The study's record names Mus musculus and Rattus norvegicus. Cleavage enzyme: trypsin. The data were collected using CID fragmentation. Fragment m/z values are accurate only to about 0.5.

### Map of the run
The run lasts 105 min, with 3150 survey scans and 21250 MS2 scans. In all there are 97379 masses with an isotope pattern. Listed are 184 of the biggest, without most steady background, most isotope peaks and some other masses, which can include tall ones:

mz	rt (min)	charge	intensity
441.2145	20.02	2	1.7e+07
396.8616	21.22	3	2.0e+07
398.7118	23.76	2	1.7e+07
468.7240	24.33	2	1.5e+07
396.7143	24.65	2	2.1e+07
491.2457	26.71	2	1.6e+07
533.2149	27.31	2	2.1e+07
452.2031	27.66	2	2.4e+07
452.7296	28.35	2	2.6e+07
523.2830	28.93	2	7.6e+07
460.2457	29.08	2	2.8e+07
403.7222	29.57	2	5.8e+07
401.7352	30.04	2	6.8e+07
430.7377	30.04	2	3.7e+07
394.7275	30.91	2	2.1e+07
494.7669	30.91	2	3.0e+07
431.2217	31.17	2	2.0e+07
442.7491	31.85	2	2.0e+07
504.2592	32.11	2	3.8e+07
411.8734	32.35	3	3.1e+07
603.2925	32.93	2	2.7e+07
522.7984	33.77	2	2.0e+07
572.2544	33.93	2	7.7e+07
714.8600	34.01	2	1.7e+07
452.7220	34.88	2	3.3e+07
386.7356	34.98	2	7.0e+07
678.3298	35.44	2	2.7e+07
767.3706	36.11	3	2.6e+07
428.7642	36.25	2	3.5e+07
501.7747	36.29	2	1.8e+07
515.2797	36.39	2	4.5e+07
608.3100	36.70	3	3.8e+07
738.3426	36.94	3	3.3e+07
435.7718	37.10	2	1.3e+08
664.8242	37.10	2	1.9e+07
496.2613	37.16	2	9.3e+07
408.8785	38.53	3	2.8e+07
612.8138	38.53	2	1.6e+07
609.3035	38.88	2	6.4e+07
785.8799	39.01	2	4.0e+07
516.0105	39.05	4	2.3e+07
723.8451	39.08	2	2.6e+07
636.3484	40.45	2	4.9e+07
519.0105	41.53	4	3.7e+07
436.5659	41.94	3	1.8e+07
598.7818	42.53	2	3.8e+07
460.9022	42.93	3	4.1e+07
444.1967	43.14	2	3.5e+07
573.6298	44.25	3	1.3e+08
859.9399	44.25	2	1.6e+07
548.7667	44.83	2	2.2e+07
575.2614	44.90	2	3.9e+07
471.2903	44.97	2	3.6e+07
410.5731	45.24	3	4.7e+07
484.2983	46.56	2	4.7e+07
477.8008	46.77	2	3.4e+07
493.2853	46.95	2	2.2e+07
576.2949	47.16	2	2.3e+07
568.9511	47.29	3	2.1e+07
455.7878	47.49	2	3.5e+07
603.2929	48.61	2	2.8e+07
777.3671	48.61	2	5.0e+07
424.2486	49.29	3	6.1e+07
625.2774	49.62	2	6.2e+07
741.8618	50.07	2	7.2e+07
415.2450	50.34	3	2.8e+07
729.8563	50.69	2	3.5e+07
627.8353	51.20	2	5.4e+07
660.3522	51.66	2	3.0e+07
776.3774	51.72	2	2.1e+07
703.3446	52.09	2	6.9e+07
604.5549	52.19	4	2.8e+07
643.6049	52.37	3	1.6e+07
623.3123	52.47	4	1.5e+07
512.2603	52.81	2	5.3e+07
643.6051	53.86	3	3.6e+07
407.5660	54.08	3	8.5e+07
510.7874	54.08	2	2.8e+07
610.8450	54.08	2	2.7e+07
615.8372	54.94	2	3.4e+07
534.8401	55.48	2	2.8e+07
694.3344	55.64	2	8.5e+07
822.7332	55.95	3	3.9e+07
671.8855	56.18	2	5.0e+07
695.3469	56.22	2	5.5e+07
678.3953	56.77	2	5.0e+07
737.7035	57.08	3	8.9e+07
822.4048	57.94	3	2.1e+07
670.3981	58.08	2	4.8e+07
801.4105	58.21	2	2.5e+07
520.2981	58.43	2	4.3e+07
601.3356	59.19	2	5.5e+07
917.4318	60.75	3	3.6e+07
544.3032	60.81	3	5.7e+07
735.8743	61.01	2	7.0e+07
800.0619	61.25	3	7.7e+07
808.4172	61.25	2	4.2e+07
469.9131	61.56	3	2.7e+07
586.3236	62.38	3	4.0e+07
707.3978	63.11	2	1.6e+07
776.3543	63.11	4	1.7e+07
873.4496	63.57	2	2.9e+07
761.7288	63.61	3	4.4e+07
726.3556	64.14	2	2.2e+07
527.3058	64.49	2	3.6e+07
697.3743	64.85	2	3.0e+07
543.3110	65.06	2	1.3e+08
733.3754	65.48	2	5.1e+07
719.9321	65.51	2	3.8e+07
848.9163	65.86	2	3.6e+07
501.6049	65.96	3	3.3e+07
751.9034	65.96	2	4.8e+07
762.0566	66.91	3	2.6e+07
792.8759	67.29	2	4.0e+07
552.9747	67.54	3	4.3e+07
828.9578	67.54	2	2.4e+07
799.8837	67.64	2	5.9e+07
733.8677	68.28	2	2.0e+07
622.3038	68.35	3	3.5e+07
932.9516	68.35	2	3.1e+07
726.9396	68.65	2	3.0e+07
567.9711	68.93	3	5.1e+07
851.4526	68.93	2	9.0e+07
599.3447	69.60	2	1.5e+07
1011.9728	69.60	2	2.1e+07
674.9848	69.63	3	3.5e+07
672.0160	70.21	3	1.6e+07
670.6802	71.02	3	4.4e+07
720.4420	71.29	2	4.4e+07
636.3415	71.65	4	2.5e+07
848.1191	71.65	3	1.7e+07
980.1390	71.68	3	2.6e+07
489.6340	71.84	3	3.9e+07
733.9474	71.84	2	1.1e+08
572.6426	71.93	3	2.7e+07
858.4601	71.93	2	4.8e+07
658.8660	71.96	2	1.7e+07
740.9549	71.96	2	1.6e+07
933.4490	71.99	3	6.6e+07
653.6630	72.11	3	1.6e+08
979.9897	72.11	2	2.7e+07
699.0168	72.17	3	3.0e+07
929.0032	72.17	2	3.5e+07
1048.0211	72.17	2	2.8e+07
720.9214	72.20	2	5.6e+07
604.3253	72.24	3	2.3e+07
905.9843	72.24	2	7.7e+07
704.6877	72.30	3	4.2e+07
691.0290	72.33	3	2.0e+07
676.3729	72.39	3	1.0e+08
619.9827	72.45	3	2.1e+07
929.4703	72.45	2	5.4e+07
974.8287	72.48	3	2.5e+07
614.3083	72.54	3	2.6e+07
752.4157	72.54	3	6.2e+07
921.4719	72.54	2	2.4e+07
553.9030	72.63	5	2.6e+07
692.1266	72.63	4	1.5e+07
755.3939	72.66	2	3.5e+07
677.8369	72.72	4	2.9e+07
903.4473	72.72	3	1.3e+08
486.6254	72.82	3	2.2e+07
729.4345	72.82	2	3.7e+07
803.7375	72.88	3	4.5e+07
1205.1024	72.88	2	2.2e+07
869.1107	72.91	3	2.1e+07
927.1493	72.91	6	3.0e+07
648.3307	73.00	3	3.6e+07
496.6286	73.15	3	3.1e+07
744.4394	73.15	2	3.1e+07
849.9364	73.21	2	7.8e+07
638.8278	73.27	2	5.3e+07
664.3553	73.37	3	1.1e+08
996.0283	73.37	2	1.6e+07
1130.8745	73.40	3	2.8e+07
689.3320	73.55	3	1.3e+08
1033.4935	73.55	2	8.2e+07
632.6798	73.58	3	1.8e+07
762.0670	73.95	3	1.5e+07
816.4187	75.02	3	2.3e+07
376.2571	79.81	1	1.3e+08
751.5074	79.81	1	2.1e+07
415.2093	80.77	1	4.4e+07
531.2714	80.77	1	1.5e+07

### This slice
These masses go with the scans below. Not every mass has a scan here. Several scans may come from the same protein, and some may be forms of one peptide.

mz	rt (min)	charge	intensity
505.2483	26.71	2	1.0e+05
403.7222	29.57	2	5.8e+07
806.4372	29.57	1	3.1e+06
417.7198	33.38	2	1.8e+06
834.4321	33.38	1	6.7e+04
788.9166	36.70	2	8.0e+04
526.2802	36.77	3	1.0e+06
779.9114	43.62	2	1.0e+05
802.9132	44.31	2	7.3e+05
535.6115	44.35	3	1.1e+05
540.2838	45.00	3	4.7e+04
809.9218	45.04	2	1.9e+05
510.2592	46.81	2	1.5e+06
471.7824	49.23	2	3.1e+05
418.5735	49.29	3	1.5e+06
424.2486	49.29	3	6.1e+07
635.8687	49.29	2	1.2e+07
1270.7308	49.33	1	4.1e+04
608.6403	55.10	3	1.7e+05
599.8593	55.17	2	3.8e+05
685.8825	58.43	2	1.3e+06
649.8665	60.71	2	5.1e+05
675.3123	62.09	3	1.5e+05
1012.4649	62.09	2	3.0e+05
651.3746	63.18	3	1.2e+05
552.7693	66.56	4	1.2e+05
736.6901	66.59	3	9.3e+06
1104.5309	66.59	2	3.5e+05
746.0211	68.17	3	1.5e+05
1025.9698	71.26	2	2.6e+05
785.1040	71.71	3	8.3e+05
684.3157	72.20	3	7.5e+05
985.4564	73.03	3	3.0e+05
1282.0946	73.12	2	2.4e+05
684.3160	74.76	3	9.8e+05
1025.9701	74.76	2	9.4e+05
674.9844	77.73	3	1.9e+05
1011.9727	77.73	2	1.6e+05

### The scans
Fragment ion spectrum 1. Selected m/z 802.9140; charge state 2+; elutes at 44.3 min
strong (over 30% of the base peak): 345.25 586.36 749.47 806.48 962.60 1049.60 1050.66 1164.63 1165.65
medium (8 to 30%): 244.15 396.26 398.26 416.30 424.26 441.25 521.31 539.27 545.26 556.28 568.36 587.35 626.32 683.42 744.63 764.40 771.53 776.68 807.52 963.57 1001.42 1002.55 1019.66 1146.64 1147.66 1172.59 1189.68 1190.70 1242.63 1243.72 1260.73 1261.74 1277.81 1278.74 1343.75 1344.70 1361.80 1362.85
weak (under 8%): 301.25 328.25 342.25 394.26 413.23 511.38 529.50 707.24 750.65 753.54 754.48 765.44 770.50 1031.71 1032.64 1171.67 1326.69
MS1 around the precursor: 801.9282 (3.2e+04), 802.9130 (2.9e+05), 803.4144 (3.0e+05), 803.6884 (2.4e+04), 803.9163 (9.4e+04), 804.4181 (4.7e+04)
Possible peptides:
1) VGGNLDSK[+27.9949]GYGIATPK - very likely, 90%
Source protein: Glutamate receptor 2 (Gria2, P23819) (or a close relative)
Peak labels: 244.15 = y2; 345.25 = y3; 398.26 = y4-H2O; 413.23 = a5; 416.30 = y4; 424.26 = b5-NH3; 441.25 = b5; 511.38 = y5-H2O; 529.50 = y5; 539.27 = b6-NH3; 556.28 = b6; 568.36 = y6-H2O; 586.36 = y6; 587.35 = y6 13C; 626.32 = b7-NH3; 749.47 = y7; 750.65 = y7 13C; 753.54 = y15^2+; 806.48 = y8; 807.52 = y8 13C; 962.60 = y9; 963.57 = y9 13C; 1001.42 = b10-H2O; 1002.55 = b10-NH3; 1019.66 = b10; 1031.71 = y10-H2O; 1032.64 = y10-NH3; 1049.60 = y10; 1050.66 = y10 13C; 1146.64 = y11-H2O; 1147.66 = y11-H2O 13C; 1164.63 = y11; 1165.65 = y11 13C; 1171.67 = b12-H2O; 1172.59 = b12-NH3; 1189.68 = b12; 1190.70 = b12 13C; 1242.63 = b13-H2O; 1243.72 = b13-H2O 13C; 1260.73 = b13 or y12-NH3; 1277.81 = y12; 1278.74 = y12 13C; 1343.75 = b14-H2O; 1361.80 = b14; 1362.85 = b14 13C

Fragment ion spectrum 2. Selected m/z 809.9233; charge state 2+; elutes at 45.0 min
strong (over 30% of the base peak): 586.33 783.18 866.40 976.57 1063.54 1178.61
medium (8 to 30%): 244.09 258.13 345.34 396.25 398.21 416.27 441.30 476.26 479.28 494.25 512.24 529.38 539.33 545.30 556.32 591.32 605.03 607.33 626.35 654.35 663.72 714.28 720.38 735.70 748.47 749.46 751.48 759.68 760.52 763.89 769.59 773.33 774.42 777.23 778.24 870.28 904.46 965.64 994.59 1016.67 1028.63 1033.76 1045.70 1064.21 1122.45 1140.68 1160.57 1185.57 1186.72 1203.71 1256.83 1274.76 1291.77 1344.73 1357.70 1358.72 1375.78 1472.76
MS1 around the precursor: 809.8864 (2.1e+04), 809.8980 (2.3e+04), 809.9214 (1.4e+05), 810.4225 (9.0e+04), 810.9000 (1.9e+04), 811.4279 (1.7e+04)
Relative to scan 1, the neutral mass is about 14.02 Da heavier. Recurring here: scan 1's b5, b6, y2, y3, y4, y5, y6 and y7. Shifted by that mass: scan 1's b12 to 1203.71, b14 to 1375.78, y9 to 976.57, y10 to 1063.54, y11 to 1178.61.
Possible peptides:
1) VGGNLDSK[+42.0106]GYGIATPK - near certain, 99%
Source protein: Glutamate receptor 2 (Gria2, P23819) (or a close relative)
Peak labels: 244.09 = y2; 345.34 = y3; 398.21 = y4-H2O or b8-H2O^2+; 416.27 = y4; 441.30 = b5; 512.24 = y5-NH3; 529.38 = y5; 539.33 = b6-NH3; 556.32 = b6; 586.33 = y6; 626.35 = b7-NH3; 749.46 = y7; 760.52 = y15^2+; 870.28 = b9; 976.57 = y9; 1045.70 = y10-H2O; 1063.54 = y10; 1160.57 = y11-H2O; 1178.61 = y11; 1185.57 = b12-H2O; 1186.72 = b12-H2O 13C; 1203.71 = b12; 1274.76 = b13; 1291.77 = y12; 1357.70 = b14-H2O; 1375.78 = b14; 1472.76 = b15

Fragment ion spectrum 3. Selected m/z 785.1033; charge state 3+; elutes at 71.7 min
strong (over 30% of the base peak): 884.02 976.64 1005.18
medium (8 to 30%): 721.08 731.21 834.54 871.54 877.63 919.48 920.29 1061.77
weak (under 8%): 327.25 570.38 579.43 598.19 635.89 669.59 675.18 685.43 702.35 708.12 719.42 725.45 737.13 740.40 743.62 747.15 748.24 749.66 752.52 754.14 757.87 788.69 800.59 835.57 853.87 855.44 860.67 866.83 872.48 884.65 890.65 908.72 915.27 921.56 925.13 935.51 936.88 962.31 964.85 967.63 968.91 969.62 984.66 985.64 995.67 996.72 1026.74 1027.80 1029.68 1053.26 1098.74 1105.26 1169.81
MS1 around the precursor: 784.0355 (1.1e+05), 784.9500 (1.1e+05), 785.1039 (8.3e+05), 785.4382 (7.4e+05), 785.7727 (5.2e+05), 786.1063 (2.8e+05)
Possible peptides:
1) GSSLGNAVNLAVLKLNEQGLLDK - near certain, 99%
Source protein: Glutamate receptor 2 (Gria2, P23819) (or a close relative)
Peak labels: 635.89 = y11^2+; 685.43 = y12^2+; 719.42 = b15^2+; 721.08 = y13^2+; 731.21 = y21-H2O^3+; 834.54 = y15^2+; 884.02 = y16^2+; 919.48 = y17^2+; 976.64 = y18^2+; 984.66 = b11; 1005.18 = y19^2+; 1029.68 = y9; 1061.77 = y20^2+; 1105.26 = y21^2+

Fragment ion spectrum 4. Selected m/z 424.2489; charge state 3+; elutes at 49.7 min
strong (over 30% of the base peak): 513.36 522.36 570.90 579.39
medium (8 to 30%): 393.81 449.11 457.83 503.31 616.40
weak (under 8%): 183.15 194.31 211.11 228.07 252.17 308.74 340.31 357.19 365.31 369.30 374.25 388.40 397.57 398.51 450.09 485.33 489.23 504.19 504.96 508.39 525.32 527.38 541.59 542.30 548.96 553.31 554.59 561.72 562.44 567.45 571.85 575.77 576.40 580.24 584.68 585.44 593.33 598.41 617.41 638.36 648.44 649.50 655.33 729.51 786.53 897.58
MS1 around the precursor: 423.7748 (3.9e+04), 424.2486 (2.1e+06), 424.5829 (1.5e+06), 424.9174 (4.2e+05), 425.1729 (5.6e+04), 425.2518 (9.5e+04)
Possible peptides:
1) LNEQGLLDKLK - near certain, 99%
Source protein: Glutamate receptor 2 (Gria2, P23819) (or a close relative)
Peak labels: 211.11 = b2-NH3; 228.07 = b2; 308.74 = y5^2+; 357.19 = b3; 388.40 = y3; 393.81 = y7^2+; 449.11 = y8-H2O^2+ or y8-NH3^2+; 457.83 = y8^2+; 503.31 = y4; 504.19 = y4 13C; 513.36 = y9-H2O^2+; 522.36 = y9^2+; 525.32 = b5-NH3; 542.30 = b5; 579.39 = y10^2+; 598.41 = y5-H2O; 616.40 = y5; 617.41 = y5 13C; 638.36 = b6-NH3; 655.33 = b6; 729.51 = y6; 786.53 = y7

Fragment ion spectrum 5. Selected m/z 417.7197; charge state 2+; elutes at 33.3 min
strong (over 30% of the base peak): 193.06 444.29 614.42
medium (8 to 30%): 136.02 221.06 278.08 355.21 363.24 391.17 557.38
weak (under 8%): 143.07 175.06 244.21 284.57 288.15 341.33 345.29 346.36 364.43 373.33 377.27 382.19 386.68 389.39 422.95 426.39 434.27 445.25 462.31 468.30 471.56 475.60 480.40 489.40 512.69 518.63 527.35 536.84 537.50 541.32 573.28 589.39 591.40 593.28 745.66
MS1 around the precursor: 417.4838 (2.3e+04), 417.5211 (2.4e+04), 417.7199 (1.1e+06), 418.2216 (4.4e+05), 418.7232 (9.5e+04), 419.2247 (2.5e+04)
Possible peptides:
1) GYGIAT[+27.9949]PK - very likely, 90%
Source protein: Glutamate receptor 2 (Gria2, P23819) (or a close relative)
Peak labels: 136.02 = imm. Y; 193.06 = a2; 221.06 = b2; 278.08 = b3; 355.21 = y3-H2O; 363.24 = a4; 389.39 = y7^2+; 391.17 = b4; 434.27 = a5; 444.29 = y4; 445.25 = y4 13C; 462.31 = b5; 557.38 = y5; 573.28 = b6-H2O; 614.42 = y6

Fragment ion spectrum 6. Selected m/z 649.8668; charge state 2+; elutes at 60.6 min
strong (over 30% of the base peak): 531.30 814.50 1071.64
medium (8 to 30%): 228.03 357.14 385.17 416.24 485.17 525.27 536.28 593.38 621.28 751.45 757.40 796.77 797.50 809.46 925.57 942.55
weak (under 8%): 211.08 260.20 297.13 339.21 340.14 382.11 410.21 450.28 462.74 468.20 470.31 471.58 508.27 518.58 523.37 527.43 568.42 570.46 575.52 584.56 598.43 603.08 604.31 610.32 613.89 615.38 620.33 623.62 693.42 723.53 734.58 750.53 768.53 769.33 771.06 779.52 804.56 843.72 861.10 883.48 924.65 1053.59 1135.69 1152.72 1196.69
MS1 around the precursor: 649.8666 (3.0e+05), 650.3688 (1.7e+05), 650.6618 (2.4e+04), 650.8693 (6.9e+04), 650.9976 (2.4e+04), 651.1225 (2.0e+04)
Relative to scan 4, this peptide measures about 27.99 Da heavier. Recurring here: scan 4's b2 and b3. Moved by the same mass, divided by the ion's charge: scan 4's y3 to 416.24, y4 to 531.30, y6 to 757.40, y7 to 814.50, y9^2+ to 536.28.
Possible peptides:
1) LNEQGLLDK[+27.9949]LK - very likely, 90%
Source protein: Glutamate receptor 2 (Gria2, P23819) (or a close relative)
Peak labels: 211.08 = b2-NH3; 228.03 = b2; 260.20 = y2; 339.21 = b3-H2O; 340.14 = b3-NH3; 357.14 = b3; 416.24 = y3; 468.20 = b4-NH3; 485.17 = b4; 525.27 = b5-NH3; 531.30 = y4; 536.28 = y9^2+; 593.38 = y10^2+; 750.53 = b7-H2O; 751.45 = b7-NH3; 757.40 = y6; 768.53 = b7; 797.50 = y7-NH3; 814.50 = y7; 883.48 = b8; 925.57 = y8-NH3; 942.55 = y8; 1053.59 = y9-H2O; 1071.64 = y9; 1152.72 = b10

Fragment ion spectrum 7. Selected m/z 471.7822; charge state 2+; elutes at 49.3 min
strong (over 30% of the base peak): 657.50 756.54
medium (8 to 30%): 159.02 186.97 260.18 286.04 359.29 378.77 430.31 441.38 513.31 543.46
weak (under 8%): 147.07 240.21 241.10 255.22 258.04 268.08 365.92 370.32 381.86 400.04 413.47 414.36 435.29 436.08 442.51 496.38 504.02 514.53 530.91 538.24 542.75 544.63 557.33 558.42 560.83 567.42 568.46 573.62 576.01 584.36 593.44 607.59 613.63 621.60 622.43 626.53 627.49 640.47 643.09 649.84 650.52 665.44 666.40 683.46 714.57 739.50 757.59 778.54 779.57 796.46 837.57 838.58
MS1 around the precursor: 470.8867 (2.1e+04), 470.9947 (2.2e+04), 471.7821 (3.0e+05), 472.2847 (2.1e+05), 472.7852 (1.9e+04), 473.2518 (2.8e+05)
Possible peptides:
1) N[+0.9840]AVNLAVLK - near certain, 98%
Source protein: Glutamate receptor 2 (Gria2, P23819) (or a close relative)
Peak labels: 147.07 = y1; 159.02 = a2; 186.97 = b2; 260.18 = y2; 268.08 = b3-H2O; 286.04 = b3; 359.29 = y3; 378.77 = y7^2+; 430.31 = y4; 513.31 = b5; 543.46 = y5; 544.63 = y5 13C; 584.36 = b6; 640.47 = y6-NH3; 657.50 = y6; 665.44 = b7-H2O; 666.40 = b7-NH3; 683.46 = b7; 739.50 = y7-NH3; 756.54 = y7; 757.59 = y7 13C; 778.54 = b8-H2O; 796.46 = b8

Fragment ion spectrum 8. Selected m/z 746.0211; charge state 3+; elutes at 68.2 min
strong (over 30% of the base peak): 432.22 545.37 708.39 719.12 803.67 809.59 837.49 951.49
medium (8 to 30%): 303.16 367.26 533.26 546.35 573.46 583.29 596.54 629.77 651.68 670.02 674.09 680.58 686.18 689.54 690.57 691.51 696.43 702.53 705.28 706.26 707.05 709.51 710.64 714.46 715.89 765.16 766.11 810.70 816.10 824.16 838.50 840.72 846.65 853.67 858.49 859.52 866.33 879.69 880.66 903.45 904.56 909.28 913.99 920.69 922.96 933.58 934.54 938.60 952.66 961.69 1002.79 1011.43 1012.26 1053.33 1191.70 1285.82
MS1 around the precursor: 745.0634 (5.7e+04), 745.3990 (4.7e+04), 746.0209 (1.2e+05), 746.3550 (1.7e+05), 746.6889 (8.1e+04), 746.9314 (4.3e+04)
Possible peptides:
1) GKYAYLLES[+27.9949]TMNEYIEQR - likely, 70%
2) GKYAYLLEST[+27.9949]MNEYIEQR - long shot, 20%
Source protein: Glutamate receptor 2 (Gria2, P23819) (or a close relative)
Peak labels under the best match: 303.16 = y2; 432.22 = y3; 545.37 = y4; 546.35 = y4 13C; 583.29 = b5; 696.43 = b6; 708.39 = y5; 709.51 = y5 13C; 714.46 = y11^2+; 765.16 = b13^2+; 809.59 = b7; 810.70 = b7 13C; 837.49 = y6; 838.50 = y6 13C; 846.65 = b14^2+; 909.28 = y14^2+; 938.60 = b8; 951.49 = y7; 952.66 = y7 13C

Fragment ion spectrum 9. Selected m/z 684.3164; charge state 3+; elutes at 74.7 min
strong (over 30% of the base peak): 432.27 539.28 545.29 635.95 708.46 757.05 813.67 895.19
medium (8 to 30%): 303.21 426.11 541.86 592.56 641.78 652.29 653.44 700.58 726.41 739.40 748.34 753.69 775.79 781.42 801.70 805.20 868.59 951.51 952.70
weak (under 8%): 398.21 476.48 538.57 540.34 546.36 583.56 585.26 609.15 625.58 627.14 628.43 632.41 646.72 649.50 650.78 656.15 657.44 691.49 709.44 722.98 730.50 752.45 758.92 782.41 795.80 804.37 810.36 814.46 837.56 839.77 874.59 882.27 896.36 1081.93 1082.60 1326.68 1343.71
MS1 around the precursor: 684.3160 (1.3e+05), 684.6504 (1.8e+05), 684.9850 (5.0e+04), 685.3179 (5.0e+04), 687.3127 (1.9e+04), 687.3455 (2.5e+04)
Possible peptides:
1) [+27.9949]-YAYLLESTMNEYIEQR - very likely, 85%
2) another sequence or form - long shot, 15%
Source protein: Glutamate receptor 2 (Gria2, P23819) (or a close relative)
Peak labels: 303.21 = y2; 398.21 = a3; 426.11 = b3; 432.27 = y3; 539.28 = b4; 540.34 = b4 13C; 541.86 = y8^2+ or b9-H2O^2+; 545.29 = y4; 546.36 = y4 13C; 592.56 = y9^2+; 635.95 = y10^2+; 652.29 = b5; 653.44 = b5 13C; 700.58 = y11^2+; 708.46 = y5; 709.44 = y5 13C; 748.34 = y12-NH3^2+ or y12-H2O^2+; 753.69 = b12^2+; 757.05 = y12^2+; 781.42 = b6; 782.41 = b6 13C; 810.36 = b13^2+; 813.67 = y13^2+; 837.56 = y6; 868.59 = b7; 895.19 = y14^2+; 951.51 = y7; 952.70 = y7 13C; 1343.71 = b11

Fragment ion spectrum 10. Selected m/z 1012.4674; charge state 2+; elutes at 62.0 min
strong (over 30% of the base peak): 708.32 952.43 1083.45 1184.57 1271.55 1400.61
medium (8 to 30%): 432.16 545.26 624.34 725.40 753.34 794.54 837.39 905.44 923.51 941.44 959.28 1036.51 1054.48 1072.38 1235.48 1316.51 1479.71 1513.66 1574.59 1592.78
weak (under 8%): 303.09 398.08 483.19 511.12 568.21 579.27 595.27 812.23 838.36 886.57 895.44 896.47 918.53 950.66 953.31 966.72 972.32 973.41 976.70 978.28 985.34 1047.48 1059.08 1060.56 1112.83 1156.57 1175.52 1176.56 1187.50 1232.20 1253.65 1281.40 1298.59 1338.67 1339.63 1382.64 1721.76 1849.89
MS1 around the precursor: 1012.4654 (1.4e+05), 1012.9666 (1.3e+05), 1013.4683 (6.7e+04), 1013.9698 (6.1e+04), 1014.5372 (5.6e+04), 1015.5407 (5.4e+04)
Relative to scan 9, this peptide measures about 27.01 Da lighter. Recurring here: scan 9's y2, y3, y4, y5, y6 and y14^2+. Moved by the same mass: scan 9's b11 to 1316.51.
Possible peptides:
1) YAYLLESTMN[+0.9840]EYIEQR - near certain, 99%
Source protein: Glutamate receptor 2 (Gria2, P23819) (or a close relative)
Peak labels: 303.09 = y2; 398.08 = b3; 432.16 = y3; 483.19 = a4; 511.12 = b4; 545.26 = y4; 624.34 = b5; 708.32 = y5; 725.40 = a6; 753.34 = b6; 837.39 = y6; 838.36 = y6 13C; 895.44 = y14^2+; 923.51 = b8-H2O; 941.44 = b8; 952.43 = y7; 953.31 = y7 13C; 1054.48 = b9-H2O; 1072.38 = b9; 1083.45 = y8; 1184.57 = y9; 1187.50 = b10; 1253.65 = y10-H2O; 1271.55 = y10; 1298.59 = b11-H2O; 1316.51 = b11; 1382.64 = y11-H2O; 1400.61 = y11; 1479.71 = b12; 1513.66 = y12; 1574.59 = b13-H2O; 1592.78 = b13; 1721.76 = b14; 1849.89 = b15

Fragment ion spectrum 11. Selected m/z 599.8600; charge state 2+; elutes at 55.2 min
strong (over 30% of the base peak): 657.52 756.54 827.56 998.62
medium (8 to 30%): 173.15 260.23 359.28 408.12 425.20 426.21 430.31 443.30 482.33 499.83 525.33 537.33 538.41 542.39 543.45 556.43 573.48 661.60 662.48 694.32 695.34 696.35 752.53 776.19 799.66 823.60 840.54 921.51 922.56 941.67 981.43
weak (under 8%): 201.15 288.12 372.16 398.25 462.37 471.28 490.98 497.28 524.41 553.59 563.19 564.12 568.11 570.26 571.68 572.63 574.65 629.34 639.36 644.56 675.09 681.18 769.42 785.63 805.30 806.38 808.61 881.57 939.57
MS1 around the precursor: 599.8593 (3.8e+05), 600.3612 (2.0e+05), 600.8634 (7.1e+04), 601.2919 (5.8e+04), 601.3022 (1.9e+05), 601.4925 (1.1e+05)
Against scan 7, this peptide measures about 256.16 Da heavier. Recurring here: scan 7's y2, y3, y4, y5, y6 and y7. Shifted by that mass: that scan's b2 to 443.30 (b5 here), b3 to 542.39 (b6 here), b5 to 769.42 (b8 here), b6 to 840.54 (b9 here), b7 to 939.57 (b10 here).
Possible peptides:
1) SLGNAVNLAVLK - near certain, 99%
Source protein: Glutamate receptor 2 (Gria2, P23819) (or a close relative)
Peak labels: 173.15 = a2; 201.15 = b2; 260.23 = y2; 359.28 = y3; 372.16 = b4; 425.20 = b5-H2O; 426.21 = b5-NH3; 430.31 = y4; 443.30 = b5; 471.28 = y9^2+; 499.83 = y10^2+; 524.41 = b6-H2O; 525.33 = b6-NH3 or y5-H2O; 542.39 = b6; 543.45 = y5; 556.43 = y11^2+; 639.36 = b7-NH3; 657.52 = y6; 752.53 = b8-NH3; 756.54 = y7; 769.42 = b8; 827.56 = y8; 840.54 = b9; 921.51 = b10-H2O; 939.57 = b10; 941.67 = y9; 998.62 = y10

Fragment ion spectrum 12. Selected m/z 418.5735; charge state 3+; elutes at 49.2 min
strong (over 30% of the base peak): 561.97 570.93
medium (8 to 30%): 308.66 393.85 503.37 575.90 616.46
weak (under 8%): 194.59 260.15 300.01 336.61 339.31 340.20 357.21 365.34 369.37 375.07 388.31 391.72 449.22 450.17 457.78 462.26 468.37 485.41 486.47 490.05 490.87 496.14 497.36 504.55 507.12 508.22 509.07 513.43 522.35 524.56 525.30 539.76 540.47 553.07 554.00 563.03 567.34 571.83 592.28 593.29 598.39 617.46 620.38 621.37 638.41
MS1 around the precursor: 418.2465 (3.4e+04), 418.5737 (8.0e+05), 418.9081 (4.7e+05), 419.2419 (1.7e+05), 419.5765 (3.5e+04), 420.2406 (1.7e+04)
Compared with scan 4, the neutral mass is about 17.03 Da lighter. Shared peaks include scan 4's b3, y3, y4, y5, y5^2+ and y7^2+. Shifted by that mass, divided by the ion's charge: that scan's b5 to 525.30, b6 to 638.41, y8^2+ to 449.22, y10^2+ to 570.93.
Possible peptides:
1) LNEQ[-17.0265]GLLDKLK - toss-up, 50%
2) LN[-17.0265]EQGLLDKLK - long shot, 20%
3) another sequence or form - long shot, 30%
Source protein: Glutamate receptor 2 (Gria2, P23819) (or a close relative), if the peptide is right
Peak labels under the best match: 308.66 = y5^2+; 339.31 = b3-H2O; 357.21 = b3; 388.31 = y3; 393.85 = y7^2+; 449.22 = y8^2+; 485.41 = y4-H2O; 503.37 = y4; 504.55 = y4 13C; 508.22 = b5-NH3; 509.07 = b5-NH3 13C; 525.30 = b5; 561.97 = y10-H2O^2+; 570.93 = y10^2+; 616.46 = y5; 617.46 = y5 13C; 638.41 = b6

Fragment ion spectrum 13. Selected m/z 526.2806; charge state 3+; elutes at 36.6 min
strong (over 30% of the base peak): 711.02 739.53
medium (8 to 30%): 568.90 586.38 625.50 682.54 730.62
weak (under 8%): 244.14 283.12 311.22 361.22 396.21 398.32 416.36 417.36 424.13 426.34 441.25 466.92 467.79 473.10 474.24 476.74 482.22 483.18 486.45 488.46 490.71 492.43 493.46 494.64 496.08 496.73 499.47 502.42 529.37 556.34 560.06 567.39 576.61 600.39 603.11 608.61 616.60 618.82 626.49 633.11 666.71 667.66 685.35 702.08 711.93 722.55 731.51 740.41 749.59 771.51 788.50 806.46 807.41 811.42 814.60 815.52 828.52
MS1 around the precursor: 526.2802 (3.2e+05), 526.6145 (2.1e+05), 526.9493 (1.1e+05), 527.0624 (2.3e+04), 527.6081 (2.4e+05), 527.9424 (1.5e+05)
Compared with scan 1, this peptide measures about 27.99 Da lighter. Shared peaks include that scan's b6, y2, y4, y6, y7 and y8. Shifted by that mass, divided by the ion's charge: that scan's y15^2+ to 739.53.
Possible peptides:
1) VGGNLDSKGYGIATPK - near certain, 99%
Source protein: Glutamate receptor 2 (Gria2, P23819) (or a close relative)
Peak labels: 244.14 = y2; 398.32 = y4-H2O; 416.36 = y4; 502.42 = y10-H2O^2+; 556.34 = b6; 568.90 = y11^2+; 586.38 = y6; 625.50 = y12^2+; 682.54 = y13^2+; 711.02 = y14^2+; 730.62 = y15-H2O^2+; 739.53 = y15^2+; 749.59 = y7; 806.46 = y8; 807.41 = y8 13C

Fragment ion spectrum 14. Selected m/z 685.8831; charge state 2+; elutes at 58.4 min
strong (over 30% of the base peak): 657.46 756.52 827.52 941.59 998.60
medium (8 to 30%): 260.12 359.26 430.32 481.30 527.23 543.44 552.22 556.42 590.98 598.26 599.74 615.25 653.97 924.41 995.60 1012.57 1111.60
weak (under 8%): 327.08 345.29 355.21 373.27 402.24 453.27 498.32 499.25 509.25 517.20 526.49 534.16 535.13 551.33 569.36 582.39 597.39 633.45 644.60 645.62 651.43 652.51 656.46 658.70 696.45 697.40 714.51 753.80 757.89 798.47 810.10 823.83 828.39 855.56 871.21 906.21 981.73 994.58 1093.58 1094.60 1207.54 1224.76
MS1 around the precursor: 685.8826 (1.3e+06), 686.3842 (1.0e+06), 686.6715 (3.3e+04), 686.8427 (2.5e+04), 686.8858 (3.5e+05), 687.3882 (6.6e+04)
Against scan 11, the neutral mass is about 172.05 Da heavier. Recurring here: that scan's y4, y5, y6, y7, y8, y9, y10 and y11^2+. Moved by the same mass: that scan's b2 to 373.27 (b4 here), b5 to 615.25 (b7 here), b6 to 714.51 (b8 here), b9 to 1012.57 (b11 here).
Possible peptides:
1) GS[+27.9949]SLGNAVNLAVLK - likely, 70%
2) GSS[+27.9949]LGNAVNLAVLK - long shot, 10%
3) another sequence or form - long shot, 20%
Source protein: Glutamate receptor 2 (Gria2, P23819) (or a close relative), if the peptide is right
Peak labels under the best match: 260.12 = b3 or y2; 345.29 = a4; 355.21 = b4-H2O; 359.26 = y3; 373.27 = b4; 402.24 = a5; 430.32 = y4; 527.23 = b6-NH3; 543.44 = y5; 556.42 = y11^2+; 590.98 = y12-H2O^2+; 597.39 = b7-H2O; 598.26 = b7-NH3; 599.74 = y12^2+; 615.25 = b7; 657.46 = y6; 696.45 = b8-H2O; 697.40 = b8-NH3; 714.51 = b8; 756.52 = y7; 827.52 = y8; 828.39 = b9; 924.41 = b10-NH3; 941.59 = y9; 994.58 = b11-H2O; 995.60 = b11-NH3; 998.60 = y10; 1012.57 = b11; 1093.58 = b12-H2O; 1111.60 = b12 or y11; 1224.76 = b13

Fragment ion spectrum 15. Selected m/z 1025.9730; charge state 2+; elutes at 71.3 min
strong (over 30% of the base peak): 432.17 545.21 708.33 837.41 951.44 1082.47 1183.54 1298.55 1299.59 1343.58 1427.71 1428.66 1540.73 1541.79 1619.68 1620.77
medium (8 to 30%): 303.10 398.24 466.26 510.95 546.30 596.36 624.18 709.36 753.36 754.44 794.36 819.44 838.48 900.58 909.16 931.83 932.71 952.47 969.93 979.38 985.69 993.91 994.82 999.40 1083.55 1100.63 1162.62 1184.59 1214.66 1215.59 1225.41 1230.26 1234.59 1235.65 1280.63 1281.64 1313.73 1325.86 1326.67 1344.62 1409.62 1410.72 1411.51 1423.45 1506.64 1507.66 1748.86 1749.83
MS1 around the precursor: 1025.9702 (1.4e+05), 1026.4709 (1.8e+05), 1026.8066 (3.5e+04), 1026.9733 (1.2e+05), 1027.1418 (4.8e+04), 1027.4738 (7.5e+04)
Same neutral mass as scan 9, at another charge, but 3 min earlier. A modification may sit on another residue here, which would move the fragments between the two sites. Shared peaks include scan 9's b11, y2, y3, y4, y5, y6 and y7.
Possible peptides:
1) YAYLLES[+27.9949]TMNEYIEQR - very likely, 90%
Source protein: Glutamate receptor 2 (Gria2, P23819) (or a close relative)
Peak labels: 303.10 = y2; 398.24 = b3; 432.17 = y3; 545.21 = y4; 546.30 = y4 13C; 596.36 = a5; 708.33 = y5; 709.36 = y5 13C; 753.36 = b6; 754.44 = b6 13C; 819.44 = y6-H2O; 837.41 = y6; 838.48 = y6 13C; 909.16 = y14^2+; 951.44 = y7; 952.47 = y7 13C; 1082.47 = y8; 1083.55 = y8 13C; 1100.63 = b9; 1183.54 = y9; 1184.59 = y9 13C; 1214.66 = b10; 1215.59 = b10 13C; 1280.63 = y10-H2O; 1281.64 = y10-H2O 13C; 1298.55 = y10; 1299.59 = y10 13C; 1343.58 = b11; 1344.62 = b11 13C; 1409.62 = y11-H2O; 1410.72 = y11-H2O 13C; 1427.71 = y11; 1428.66 = y11 13C; 1506.64 = b12; 1507.66 = b12 13C; 1540.73 = y12; 1541.79 = y12 13C; 1619.68 = b13; 1620.77 = b13 13C; 1748.86 = b14; 1749.83 = b14 13C

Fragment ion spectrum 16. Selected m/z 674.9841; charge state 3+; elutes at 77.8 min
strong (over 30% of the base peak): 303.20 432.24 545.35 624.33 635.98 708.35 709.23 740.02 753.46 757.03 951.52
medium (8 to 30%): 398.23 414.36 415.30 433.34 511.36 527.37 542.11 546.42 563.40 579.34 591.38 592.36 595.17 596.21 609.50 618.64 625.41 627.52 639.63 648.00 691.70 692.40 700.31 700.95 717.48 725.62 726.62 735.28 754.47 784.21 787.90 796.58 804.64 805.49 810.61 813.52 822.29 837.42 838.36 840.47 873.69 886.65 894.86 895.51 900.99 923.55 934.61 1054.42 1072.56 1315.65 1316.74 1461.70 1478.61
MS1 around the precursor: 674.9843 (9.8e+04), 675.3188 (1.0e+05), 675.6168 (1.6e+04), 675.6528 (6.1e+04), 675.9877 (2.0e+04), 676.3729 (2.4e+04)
Compared with scan 10, this peptide measures about 0.99 Da lighter. The peaks in common include that scan's b5, b6, b9, y2, y3, y4, y5 and y6.
Possible peptides:
1) YAYLLESTMNEYIEQR - near certain, 99%
Source protein: Glutamate receptor 2 (Gria2, P23819) (or a close relative)
Peak labels: 303.20 = y2; 398.23 = b3; 432.24 = y3; 433.34 = y3 13C; 511.36 = b4; 527.37 = y4-H2O; 542.11 = y8^2+; 545.35 = y4; 546.42 = y4 13C; 592.36 = y9^2+; 624.33 = b5; 625.41 = b5 13C; 635.98 = y10^2+; 700.31 = y11^2+; 708.35 = y5; 709.23 = y5 13C; 740.02 = b12^2+; 753.46 = b6; 754.47 = b6 13C; 757.03 = y12^2+; 796.58 = b13^2+; 813.52 = y13^2+; 837.42 = y6; 838.36 = y6 13C; 840.47 = b7; 894.86 = y14^2+; 951.52 = y7; 1072.56 = b9; 1315.65 = b11; 1316.74 = b11 13C; 1461.70 = b12-NH3; 1478.61 = b12

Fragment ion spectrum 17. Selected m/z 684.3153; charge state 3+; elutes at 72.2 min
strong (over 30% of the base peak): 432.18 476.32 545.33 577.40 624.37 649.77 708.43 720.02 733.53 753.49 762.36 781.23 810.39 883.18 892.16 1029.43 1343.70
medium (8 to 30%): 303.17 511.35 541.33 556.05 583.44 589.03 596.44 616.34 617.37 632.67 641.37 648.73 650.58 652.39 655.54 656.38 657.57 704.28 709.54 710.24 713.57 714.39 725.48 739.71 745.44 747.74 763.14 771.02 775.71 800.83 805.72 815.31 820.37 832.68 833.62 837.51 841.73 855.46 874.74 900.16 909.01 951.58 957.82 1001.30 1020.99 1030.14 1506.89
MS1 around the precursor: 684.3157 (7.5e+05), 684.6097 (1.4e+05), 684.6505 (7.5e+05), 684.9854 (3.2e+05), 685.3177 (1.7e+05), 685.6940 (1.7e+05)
Same precursor as scan 9, but 2 min earlier. A modification may sit on another residue here, which would move the fragments between the two sites. Recurring here: that scan's b11, b13^2+, y2, y3, y4, y5, y6 and y7.
Possible peptides:
1) YAYLLES[+27.9949]TMNEYIEQR - toss-up, 60%
2) YAYLLEST[+27.9949]MNEYIEQR - long shot, 30%
3) another sequence or form - long shot, 10%
Source protein: Glutamate receptor 2 (Gria2, P23819) (or a close relative)
Peak labels under the best match: 303.17 = y2; 432.18 = y3; 476.32 = y7^2+ or b8-H2O^2+; 511.35 = b4; 545.33 = y4; 583.44 = y9-H2O^2+; 624.37 = b5; 649.77 = y10^2+; 708.43 = y5; 709.54 = y5 13C; 714.39 = y11^2+; 753.49 = b6; 771.02 = y12^2+; 810.39 = b13^2+; 837.51 = y6; 909.01 = y14^2+; 951.58 = y7; 1343.70 = b11

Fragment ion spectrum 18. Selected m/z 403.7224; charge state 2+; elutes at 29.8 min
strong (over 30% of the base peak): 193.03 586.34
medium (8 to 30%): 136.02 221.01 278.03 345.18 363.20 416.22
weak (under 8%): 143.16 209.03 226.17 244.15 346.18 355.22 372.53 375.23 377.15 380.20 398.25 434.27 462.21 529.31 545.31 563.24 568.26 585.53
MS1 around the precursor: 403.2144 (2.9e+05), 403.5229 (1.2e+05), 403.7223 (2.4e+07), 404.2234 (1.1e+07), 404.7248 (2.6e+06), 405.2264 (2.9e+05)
Compared with scan 5, the neutral mass is about 27.99 Da lighter. Shared peaks include that scan's b2, b3 and b5. Shifted by that mass, divided by the ion's charge: that scan's y4 to 416.22, y5 to 529.31, y6 to 586.34, y7^2+ to 375.23.
Possible peptides:
1) GYGIATPK - near certain, 99%
Source protein: Glutamate receptor 2 (Gria2, P23819) (or a close relative)
Peak labels: 136.02 = imm. Y; 193.03 = a2; 221.01 = b2; 226.17 = y2-H2O; 244.15 = y2; 278.03 = b3; 345.18 = y3; 363.20 = a4; 375.23 = y7^2+; 398.25 = y4-H2O; 416.22 = y4; 434.27 = a5; 462.21 = b5; 529.31 = y5; 545.31 = b6-H2O; 563.24 = b6; 568.26 = y6-H2O; 586.34 = y6

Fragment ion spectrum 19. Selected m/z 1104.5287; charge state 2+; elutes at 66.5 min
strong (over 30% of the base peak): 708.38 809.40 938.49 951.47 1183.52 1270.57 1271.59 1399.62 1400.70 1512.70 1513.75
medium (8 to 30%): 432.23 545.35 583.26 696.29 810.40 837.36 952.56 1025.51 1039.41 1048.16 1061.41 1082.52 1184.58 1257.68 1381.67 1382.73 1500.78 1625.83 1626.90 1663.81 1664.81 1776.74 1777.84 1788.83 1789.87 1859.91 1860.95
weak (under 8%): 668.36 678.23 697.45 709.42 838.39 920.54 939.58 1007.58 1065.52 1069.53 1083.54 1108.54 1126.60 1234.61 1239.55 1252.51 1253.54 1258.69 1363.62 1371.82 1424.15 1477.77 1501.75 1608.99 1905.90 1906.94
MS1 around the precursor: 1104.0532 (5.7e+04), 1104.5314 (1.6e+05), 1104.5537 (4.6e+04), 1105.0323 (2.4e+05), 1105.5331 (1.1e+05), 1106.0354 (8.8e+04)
Compared with scan 16, the neutral mass is about 185.11 Da heavier. The peaks in common include that scan's y3, y4, y5, y6 and y7. Shifted by that mass: scan 16's b3 to 583.26 (b5 here), b4 to 696.29 (b6 here), b5 to 809.40 (b7 here), b6 to 938.49 (b8 here), b7 to 1025.51 (b9 here).
Possible peptides:
1) GKYAYLLESTMNEYIEQR - near certain, 99%
Source protein: Glutamate receptor 2 (Gria2, P23819) (or a close relative)
Peak labels: 432.23 = y3; 545.35 = y4; 583.26 = b5; 668.36 = a6; 678.23 = b6-H2O; 696.29 = b6; 697.45 = b6 13C; 708.38 = y5; 709.42 = y5 13C; 809.40 = b7; 810.40 = b7 13C; 837.36 = y6; 838.39 = y6 13C; 920.54 = b8-H2O; 938.49 = b8; 939.58 = b8 13C; 951.47 = y7; 952.56 = y7 13C; 1007.58 = b9-H2O; 1025.51 = b9; 1065.52 = y8-NH3; 1082.52 = y8; 1083.54 = y8 13C; 1108.54 = b10-H2O; 1126.60 = b10; 1183.52 = y9; 1184.58 = y9 13C; 1239.55 = b11-H2O; 1252.51 = y10-H2O; 1257.68 = b11; 1258.69 = b11 13C; 1270.57 = y10; 1271.59 = y10 13C; 1371.82 = b12; 1381.67 = y11-H2O; 1382.73 = y11-H2O 13C; 1399.62 = y11; 1400.70 = y11 13C; 1500.78 = b13; 1501.75 = b13 13C; 1512.70 = y12; 1513.75 = y12 13C; 1625.83 = y13; 1626.90 = y13 13C; 1663.81 = b14; 1664.81 = b14 13C; 1776.74 = b15; 1777.84 = b15 13C; 1788.83 = y14; 1789.87 = y14 13C; 1859.91 = y15; 1860.95 = y15 13C; 1905.90 = b16; 1906.94 = b16 13C

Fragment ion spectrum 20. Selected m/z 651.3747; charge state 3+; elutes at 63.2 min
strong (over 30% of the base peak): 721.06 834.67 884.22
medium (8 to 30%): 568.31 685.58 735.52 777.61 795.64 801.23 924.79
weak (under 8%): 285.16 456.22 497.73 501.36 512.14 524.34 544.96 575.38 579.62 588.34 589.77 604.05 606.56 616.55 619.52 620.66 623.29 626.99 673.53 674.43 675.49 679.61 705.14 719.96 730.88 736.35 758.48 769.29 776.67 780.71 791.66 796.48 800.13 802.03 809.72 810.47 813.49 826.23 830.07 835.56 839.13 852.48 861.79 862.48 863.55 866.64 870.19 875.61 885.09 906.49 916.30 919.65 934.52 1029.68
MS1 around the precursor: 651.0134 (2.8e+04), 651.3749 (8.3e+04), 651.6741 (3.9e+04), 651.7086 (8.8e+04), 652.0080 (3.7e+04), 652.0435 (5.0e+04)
Relative to scan 3, the neutral mass is about 401.19 Da lighter. The peaks in common include scan 3's y9, y12^2+, y13^2+, y15^2+ and y16^2+.
Possible peptides:
1) NAVNLAVLKLNEQGLLDK - near certain, 99%
Source protein: Glutamate receptor 2 (Gria2, P23819) (or a close relative)
Peak labels: 285.16 = b3; 512.14 = b5; 673.53 = y6; 685.58 = y12^2+; 721.06 = y13^2+; 777.61 = y14^2+; 795.64 = b8; 796.48 = b8 13C; 834.67 = y15^2+; 884.22 = y16^2+; 1029.68 = y9

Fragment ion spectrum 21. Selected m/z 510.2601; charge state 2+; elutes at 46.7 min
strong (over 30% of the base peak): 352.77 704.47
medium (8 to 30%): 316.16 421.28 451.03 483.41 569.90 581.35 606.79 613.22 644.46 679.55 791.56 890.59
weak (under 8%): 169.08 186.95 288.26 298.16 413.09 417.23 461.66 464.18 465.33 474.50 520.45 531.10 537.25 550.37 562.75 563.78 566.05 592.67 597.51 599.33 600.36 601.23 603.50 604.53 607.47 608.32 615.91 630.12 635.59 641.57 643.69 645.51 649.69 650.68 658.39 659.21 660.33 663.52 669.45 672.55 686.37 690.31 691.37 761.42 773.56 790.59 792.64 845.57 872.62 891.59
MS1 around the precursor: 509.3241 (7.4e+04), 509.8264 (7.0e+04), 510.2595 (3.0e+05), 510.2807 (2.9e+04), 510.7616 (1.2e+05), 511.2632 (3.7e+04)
Possible peptides:
1) [+27.9949]-SAEPSVFVR - toss-up, 45%
2) S[+27.9949]AEPSVFVR - toss-up, 40%
Source protein: Glutamate receptor 2 (Gria2, P23819) (or a close relative)
Peak labels under the best match: 169.08 = b2-H2O; 288.26 = a3; 298.16 = b3-H2O; 316.16 = b3; 352.77 = y6^2+; 413.09 = b4; 421.28 = y3; 520.45 = y4; 581.35 = b6-H2O; 599.33 = b6; 607.47 = y5; 686.37 = y6-H2O; 704.47 = y6; 845.57 = b8

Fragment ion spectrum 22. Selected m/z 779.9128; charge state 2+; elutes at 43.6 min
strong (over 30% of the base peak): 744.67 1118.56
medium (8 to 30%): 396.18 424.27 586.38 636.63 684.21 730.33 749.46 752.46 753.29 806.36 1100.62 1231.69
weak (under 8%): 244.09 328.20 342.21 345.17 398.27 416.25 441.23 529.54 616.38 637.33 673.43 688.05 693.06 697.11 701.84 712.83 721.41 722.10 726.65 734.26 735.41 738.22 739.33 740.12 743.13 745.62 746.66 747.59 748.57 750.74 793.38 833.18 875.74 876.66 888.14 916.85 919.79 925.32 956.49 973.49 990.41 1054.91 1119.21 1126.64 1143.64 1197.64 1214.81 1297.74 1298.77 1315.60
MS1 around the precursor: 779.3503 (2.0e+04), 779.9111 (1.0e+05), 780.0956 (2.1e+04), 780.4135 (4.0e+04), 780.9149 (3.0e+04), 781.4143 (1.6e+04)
Possible peptides:
1) VGGNLD[-18.0106]SKGYGIATPK - long shot, 30%
2) VGGNLDS[-18.0106]KGYGIATPK - long shot, 30%
3) another sequence or form - toss-up, 40%
Source protein: Glutamate receptor 2 (Gria2, P23819) (or a close relative), if the peptide is right
Peak labels under the best match: 244.09 = y2; 345.17 = y3; 398.27 = y4-H2O; 416.25 = y4; 424.27 = b5-NH3; 441.23 = b5; 586.38 = y6; 616.38 = y12^2+; 673.43 = y13^2+; 701.84 = y14^2+; 730.33 = y15^2+; 735.41 = b8-H2O; 749.46 = y7; 753.29 = b8; 793.38 = b9-NH3; 806.36 = y8; 956.49 = b10-NH3; 973.49 = b10; 1100.62 = y11-H2O; 1118.56 = y11; 1126.64 = b12-NH3; 1143.64 = b12; 1197.64 = b13-NH3; 1231.69 = y12; 1315.60 = b14

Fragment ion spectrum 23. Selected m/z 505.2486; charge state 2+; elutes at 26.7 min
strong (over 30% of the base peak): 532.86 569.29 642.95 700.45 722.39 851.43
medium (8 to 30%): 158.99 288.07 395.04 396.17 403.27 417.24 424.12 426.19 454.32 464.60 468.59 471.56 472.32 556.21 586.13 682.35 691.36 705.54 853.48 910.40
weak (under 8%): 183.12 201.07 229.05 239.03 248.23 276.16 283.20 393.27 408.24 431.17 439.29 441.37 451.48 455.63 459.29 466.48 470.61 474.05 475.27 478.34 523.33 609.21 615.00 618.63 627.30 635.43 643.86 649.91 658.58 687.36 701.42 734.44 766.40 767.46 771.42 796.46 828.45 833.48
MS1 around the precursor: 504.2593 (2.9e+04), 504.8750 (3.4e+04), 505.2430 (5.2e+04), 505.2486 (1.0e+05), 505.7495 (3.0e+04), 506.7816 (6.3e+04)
Compared with scan 1, this peptide measures about 595.33 Da lighter. Recurring here: scan 1's b5 and b6. Shifted by that mass: that scan's y10 to 454.32 (y4 here), y11 to 569.29 (y5 here), y12 to 682.35 (y6 here).
Possible peptides:
1) VGGNLDSKGY - near certain, 99%
Source protein: Glutamate receptor 2 (Gria2, P23819) (or a close relative)
Peak labels: 239.03 = y2; 424.12 = b5-NH3; 441.37 = b5; 454.32 = y4; 556.21 = b6; 569.29 = y5; 682.35 = y6; 771.42 = b8; 796.46 = y7; 828.45 = b9; 853.48 = y8; 910.40 = y9

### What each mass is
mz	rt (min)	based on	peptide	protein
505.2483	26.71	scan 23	VGGNLDSKGY	Gria2 (or a close relative)
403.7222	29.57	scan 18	GYGIATPK	Gria2 (or a close relative)
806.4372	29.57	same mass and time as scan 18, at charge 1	GYGIATPK	Gria2 (or a close relative)
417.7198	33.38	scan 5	GYGIAT[+27.9949]PK	Gria2 (or a close relative)
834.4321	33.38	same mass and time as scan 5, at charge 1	GYGIAT[+27.9949]PK	Gria2 (or a close relative)
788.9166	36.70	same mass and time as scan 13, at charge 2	VGGNLDSKGYGIATPK	Gria2 (or a close relative)
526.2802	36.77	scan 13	VGGNLDSKGYGIATPK	Gria2 (or a close relative)
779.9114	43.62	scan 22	VGGNLD[-18.0106]SKGYGIATPK (only a guess)	Gria2 (or a close relative), if the peptide is right
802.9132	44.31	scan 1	VGGNLDSK[+27.9949]GYGIATPK	Gria2 (or a close relative)
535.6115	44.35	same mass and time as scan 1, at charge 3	VGGNLDSK[+27.9949]GYGIATPK	Gria2 (or a close relative)
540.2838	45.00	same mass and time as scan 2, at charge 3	VGGNLDSK[+42.0106]GYGIATPK	Gria2 (or a close relative)
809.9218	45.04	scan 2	VGGNLDSK[+42.0106]GYGIATPK	Gria2 (or a close relative)
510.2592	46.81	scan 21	[+27.9949]-SAEPSVFVR (site uncertain)	Gria2 (or a close relative)
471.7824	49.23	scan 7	N[+0.9840]AVNLAVLK	Gria2 (or a close relative)
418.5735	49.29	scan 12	LNEQ[-17.0265]GLLDKLK (uncertain)	Gria2 (or a close relative), if the peptide is right
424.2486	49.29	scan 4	LNEQGLLDKLK	Gria2 (or a close relative)
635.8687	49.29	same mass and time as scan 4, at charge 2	LNEQGLLDKLK	Gria2 (or a close relative)
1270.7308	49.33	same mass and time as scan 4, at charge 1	LNEQGLLDKLK	Gria2 (or a close relative)
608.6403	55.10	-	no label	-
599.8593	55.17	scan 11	SLGNAVNLAVLK	Gria2 (or a close relative)
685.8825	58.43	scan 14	GS[+27.9949]SLGNAVNLAVLK (uncertain)	Gria2 (or a close relative), if the peptide is right
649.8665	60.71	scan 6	LNEQGLLDK[+27.9949]LK	Gria2 (or a close relative)
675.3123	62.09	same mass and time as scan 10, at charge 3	YAYLLESTMN[+0.9840]EYIEQR	Gria2 (or a close relative)
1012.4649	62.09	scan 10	YAYLLESTMN[+0.9840]EYIEQR	Gria2 (or a close relative)
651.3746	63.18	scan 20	NAVNLAVLKLNEQGLLDK	Gria2 (or a close relative)
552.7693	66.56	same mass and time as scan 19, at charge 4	GKYAYLLESTMNEYIEQR	Gria2 (or a close relative)
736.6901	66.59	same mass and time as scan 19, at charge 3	GKYAYLLESTMNEYIEQR	Gria2 (or a close relative)
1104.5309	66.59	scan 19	GKYAYLLESTMNEYIEQR	Gria2 (or a close relative)
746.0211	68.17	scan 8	GKYAYLLES[+27.9949]TMNEYIEQR (site uncertain)	Gria2 (or a close relative)
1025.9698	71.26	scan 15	YAYLLES[+27.9949]TMNEYIEQR	Gria2 (or a close relative)
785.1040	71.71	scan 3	GSSLGNAVNLAVLKLNEQGLLDK	Gria2 (or a close relative)
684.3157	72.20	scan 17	YAYLLES[+27.9949]TMNEYIEQR (site uncertain)	Gria2 (or a close relative)
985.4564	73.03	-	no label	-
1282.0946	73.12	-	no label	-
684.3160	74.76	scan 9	[+27.9949]-YAYLLESTMNEYIEQR	Gria2 (or a close relative)
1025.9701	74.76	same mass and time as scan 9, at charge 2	[+27.9949]-YAYLLESTMNEYIEQR	Gria2 (or a close relative)
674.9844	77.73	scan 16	YAYLLESTMNEYIEQR	Gria2 (or a close relative)
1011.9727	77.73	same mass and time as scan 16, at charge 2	YAYLLESTMNEYIEQR	Gria2 (or a close relative)

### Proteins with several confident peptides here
- Scans 1, 2, 3, 4, 5, 6, 7, 8, 9, 10, 11, 13, 15, 16, 17, 18, 19, 20, 21 and 23: 11 peptides of Glutamate receptor 2 (Gria2, P23819). These scans cover residues 697-705, 719-736 and 744-784 of its 883 residues. Each could also come from a close relative. Scans 12, 14 and 22 may belong here too.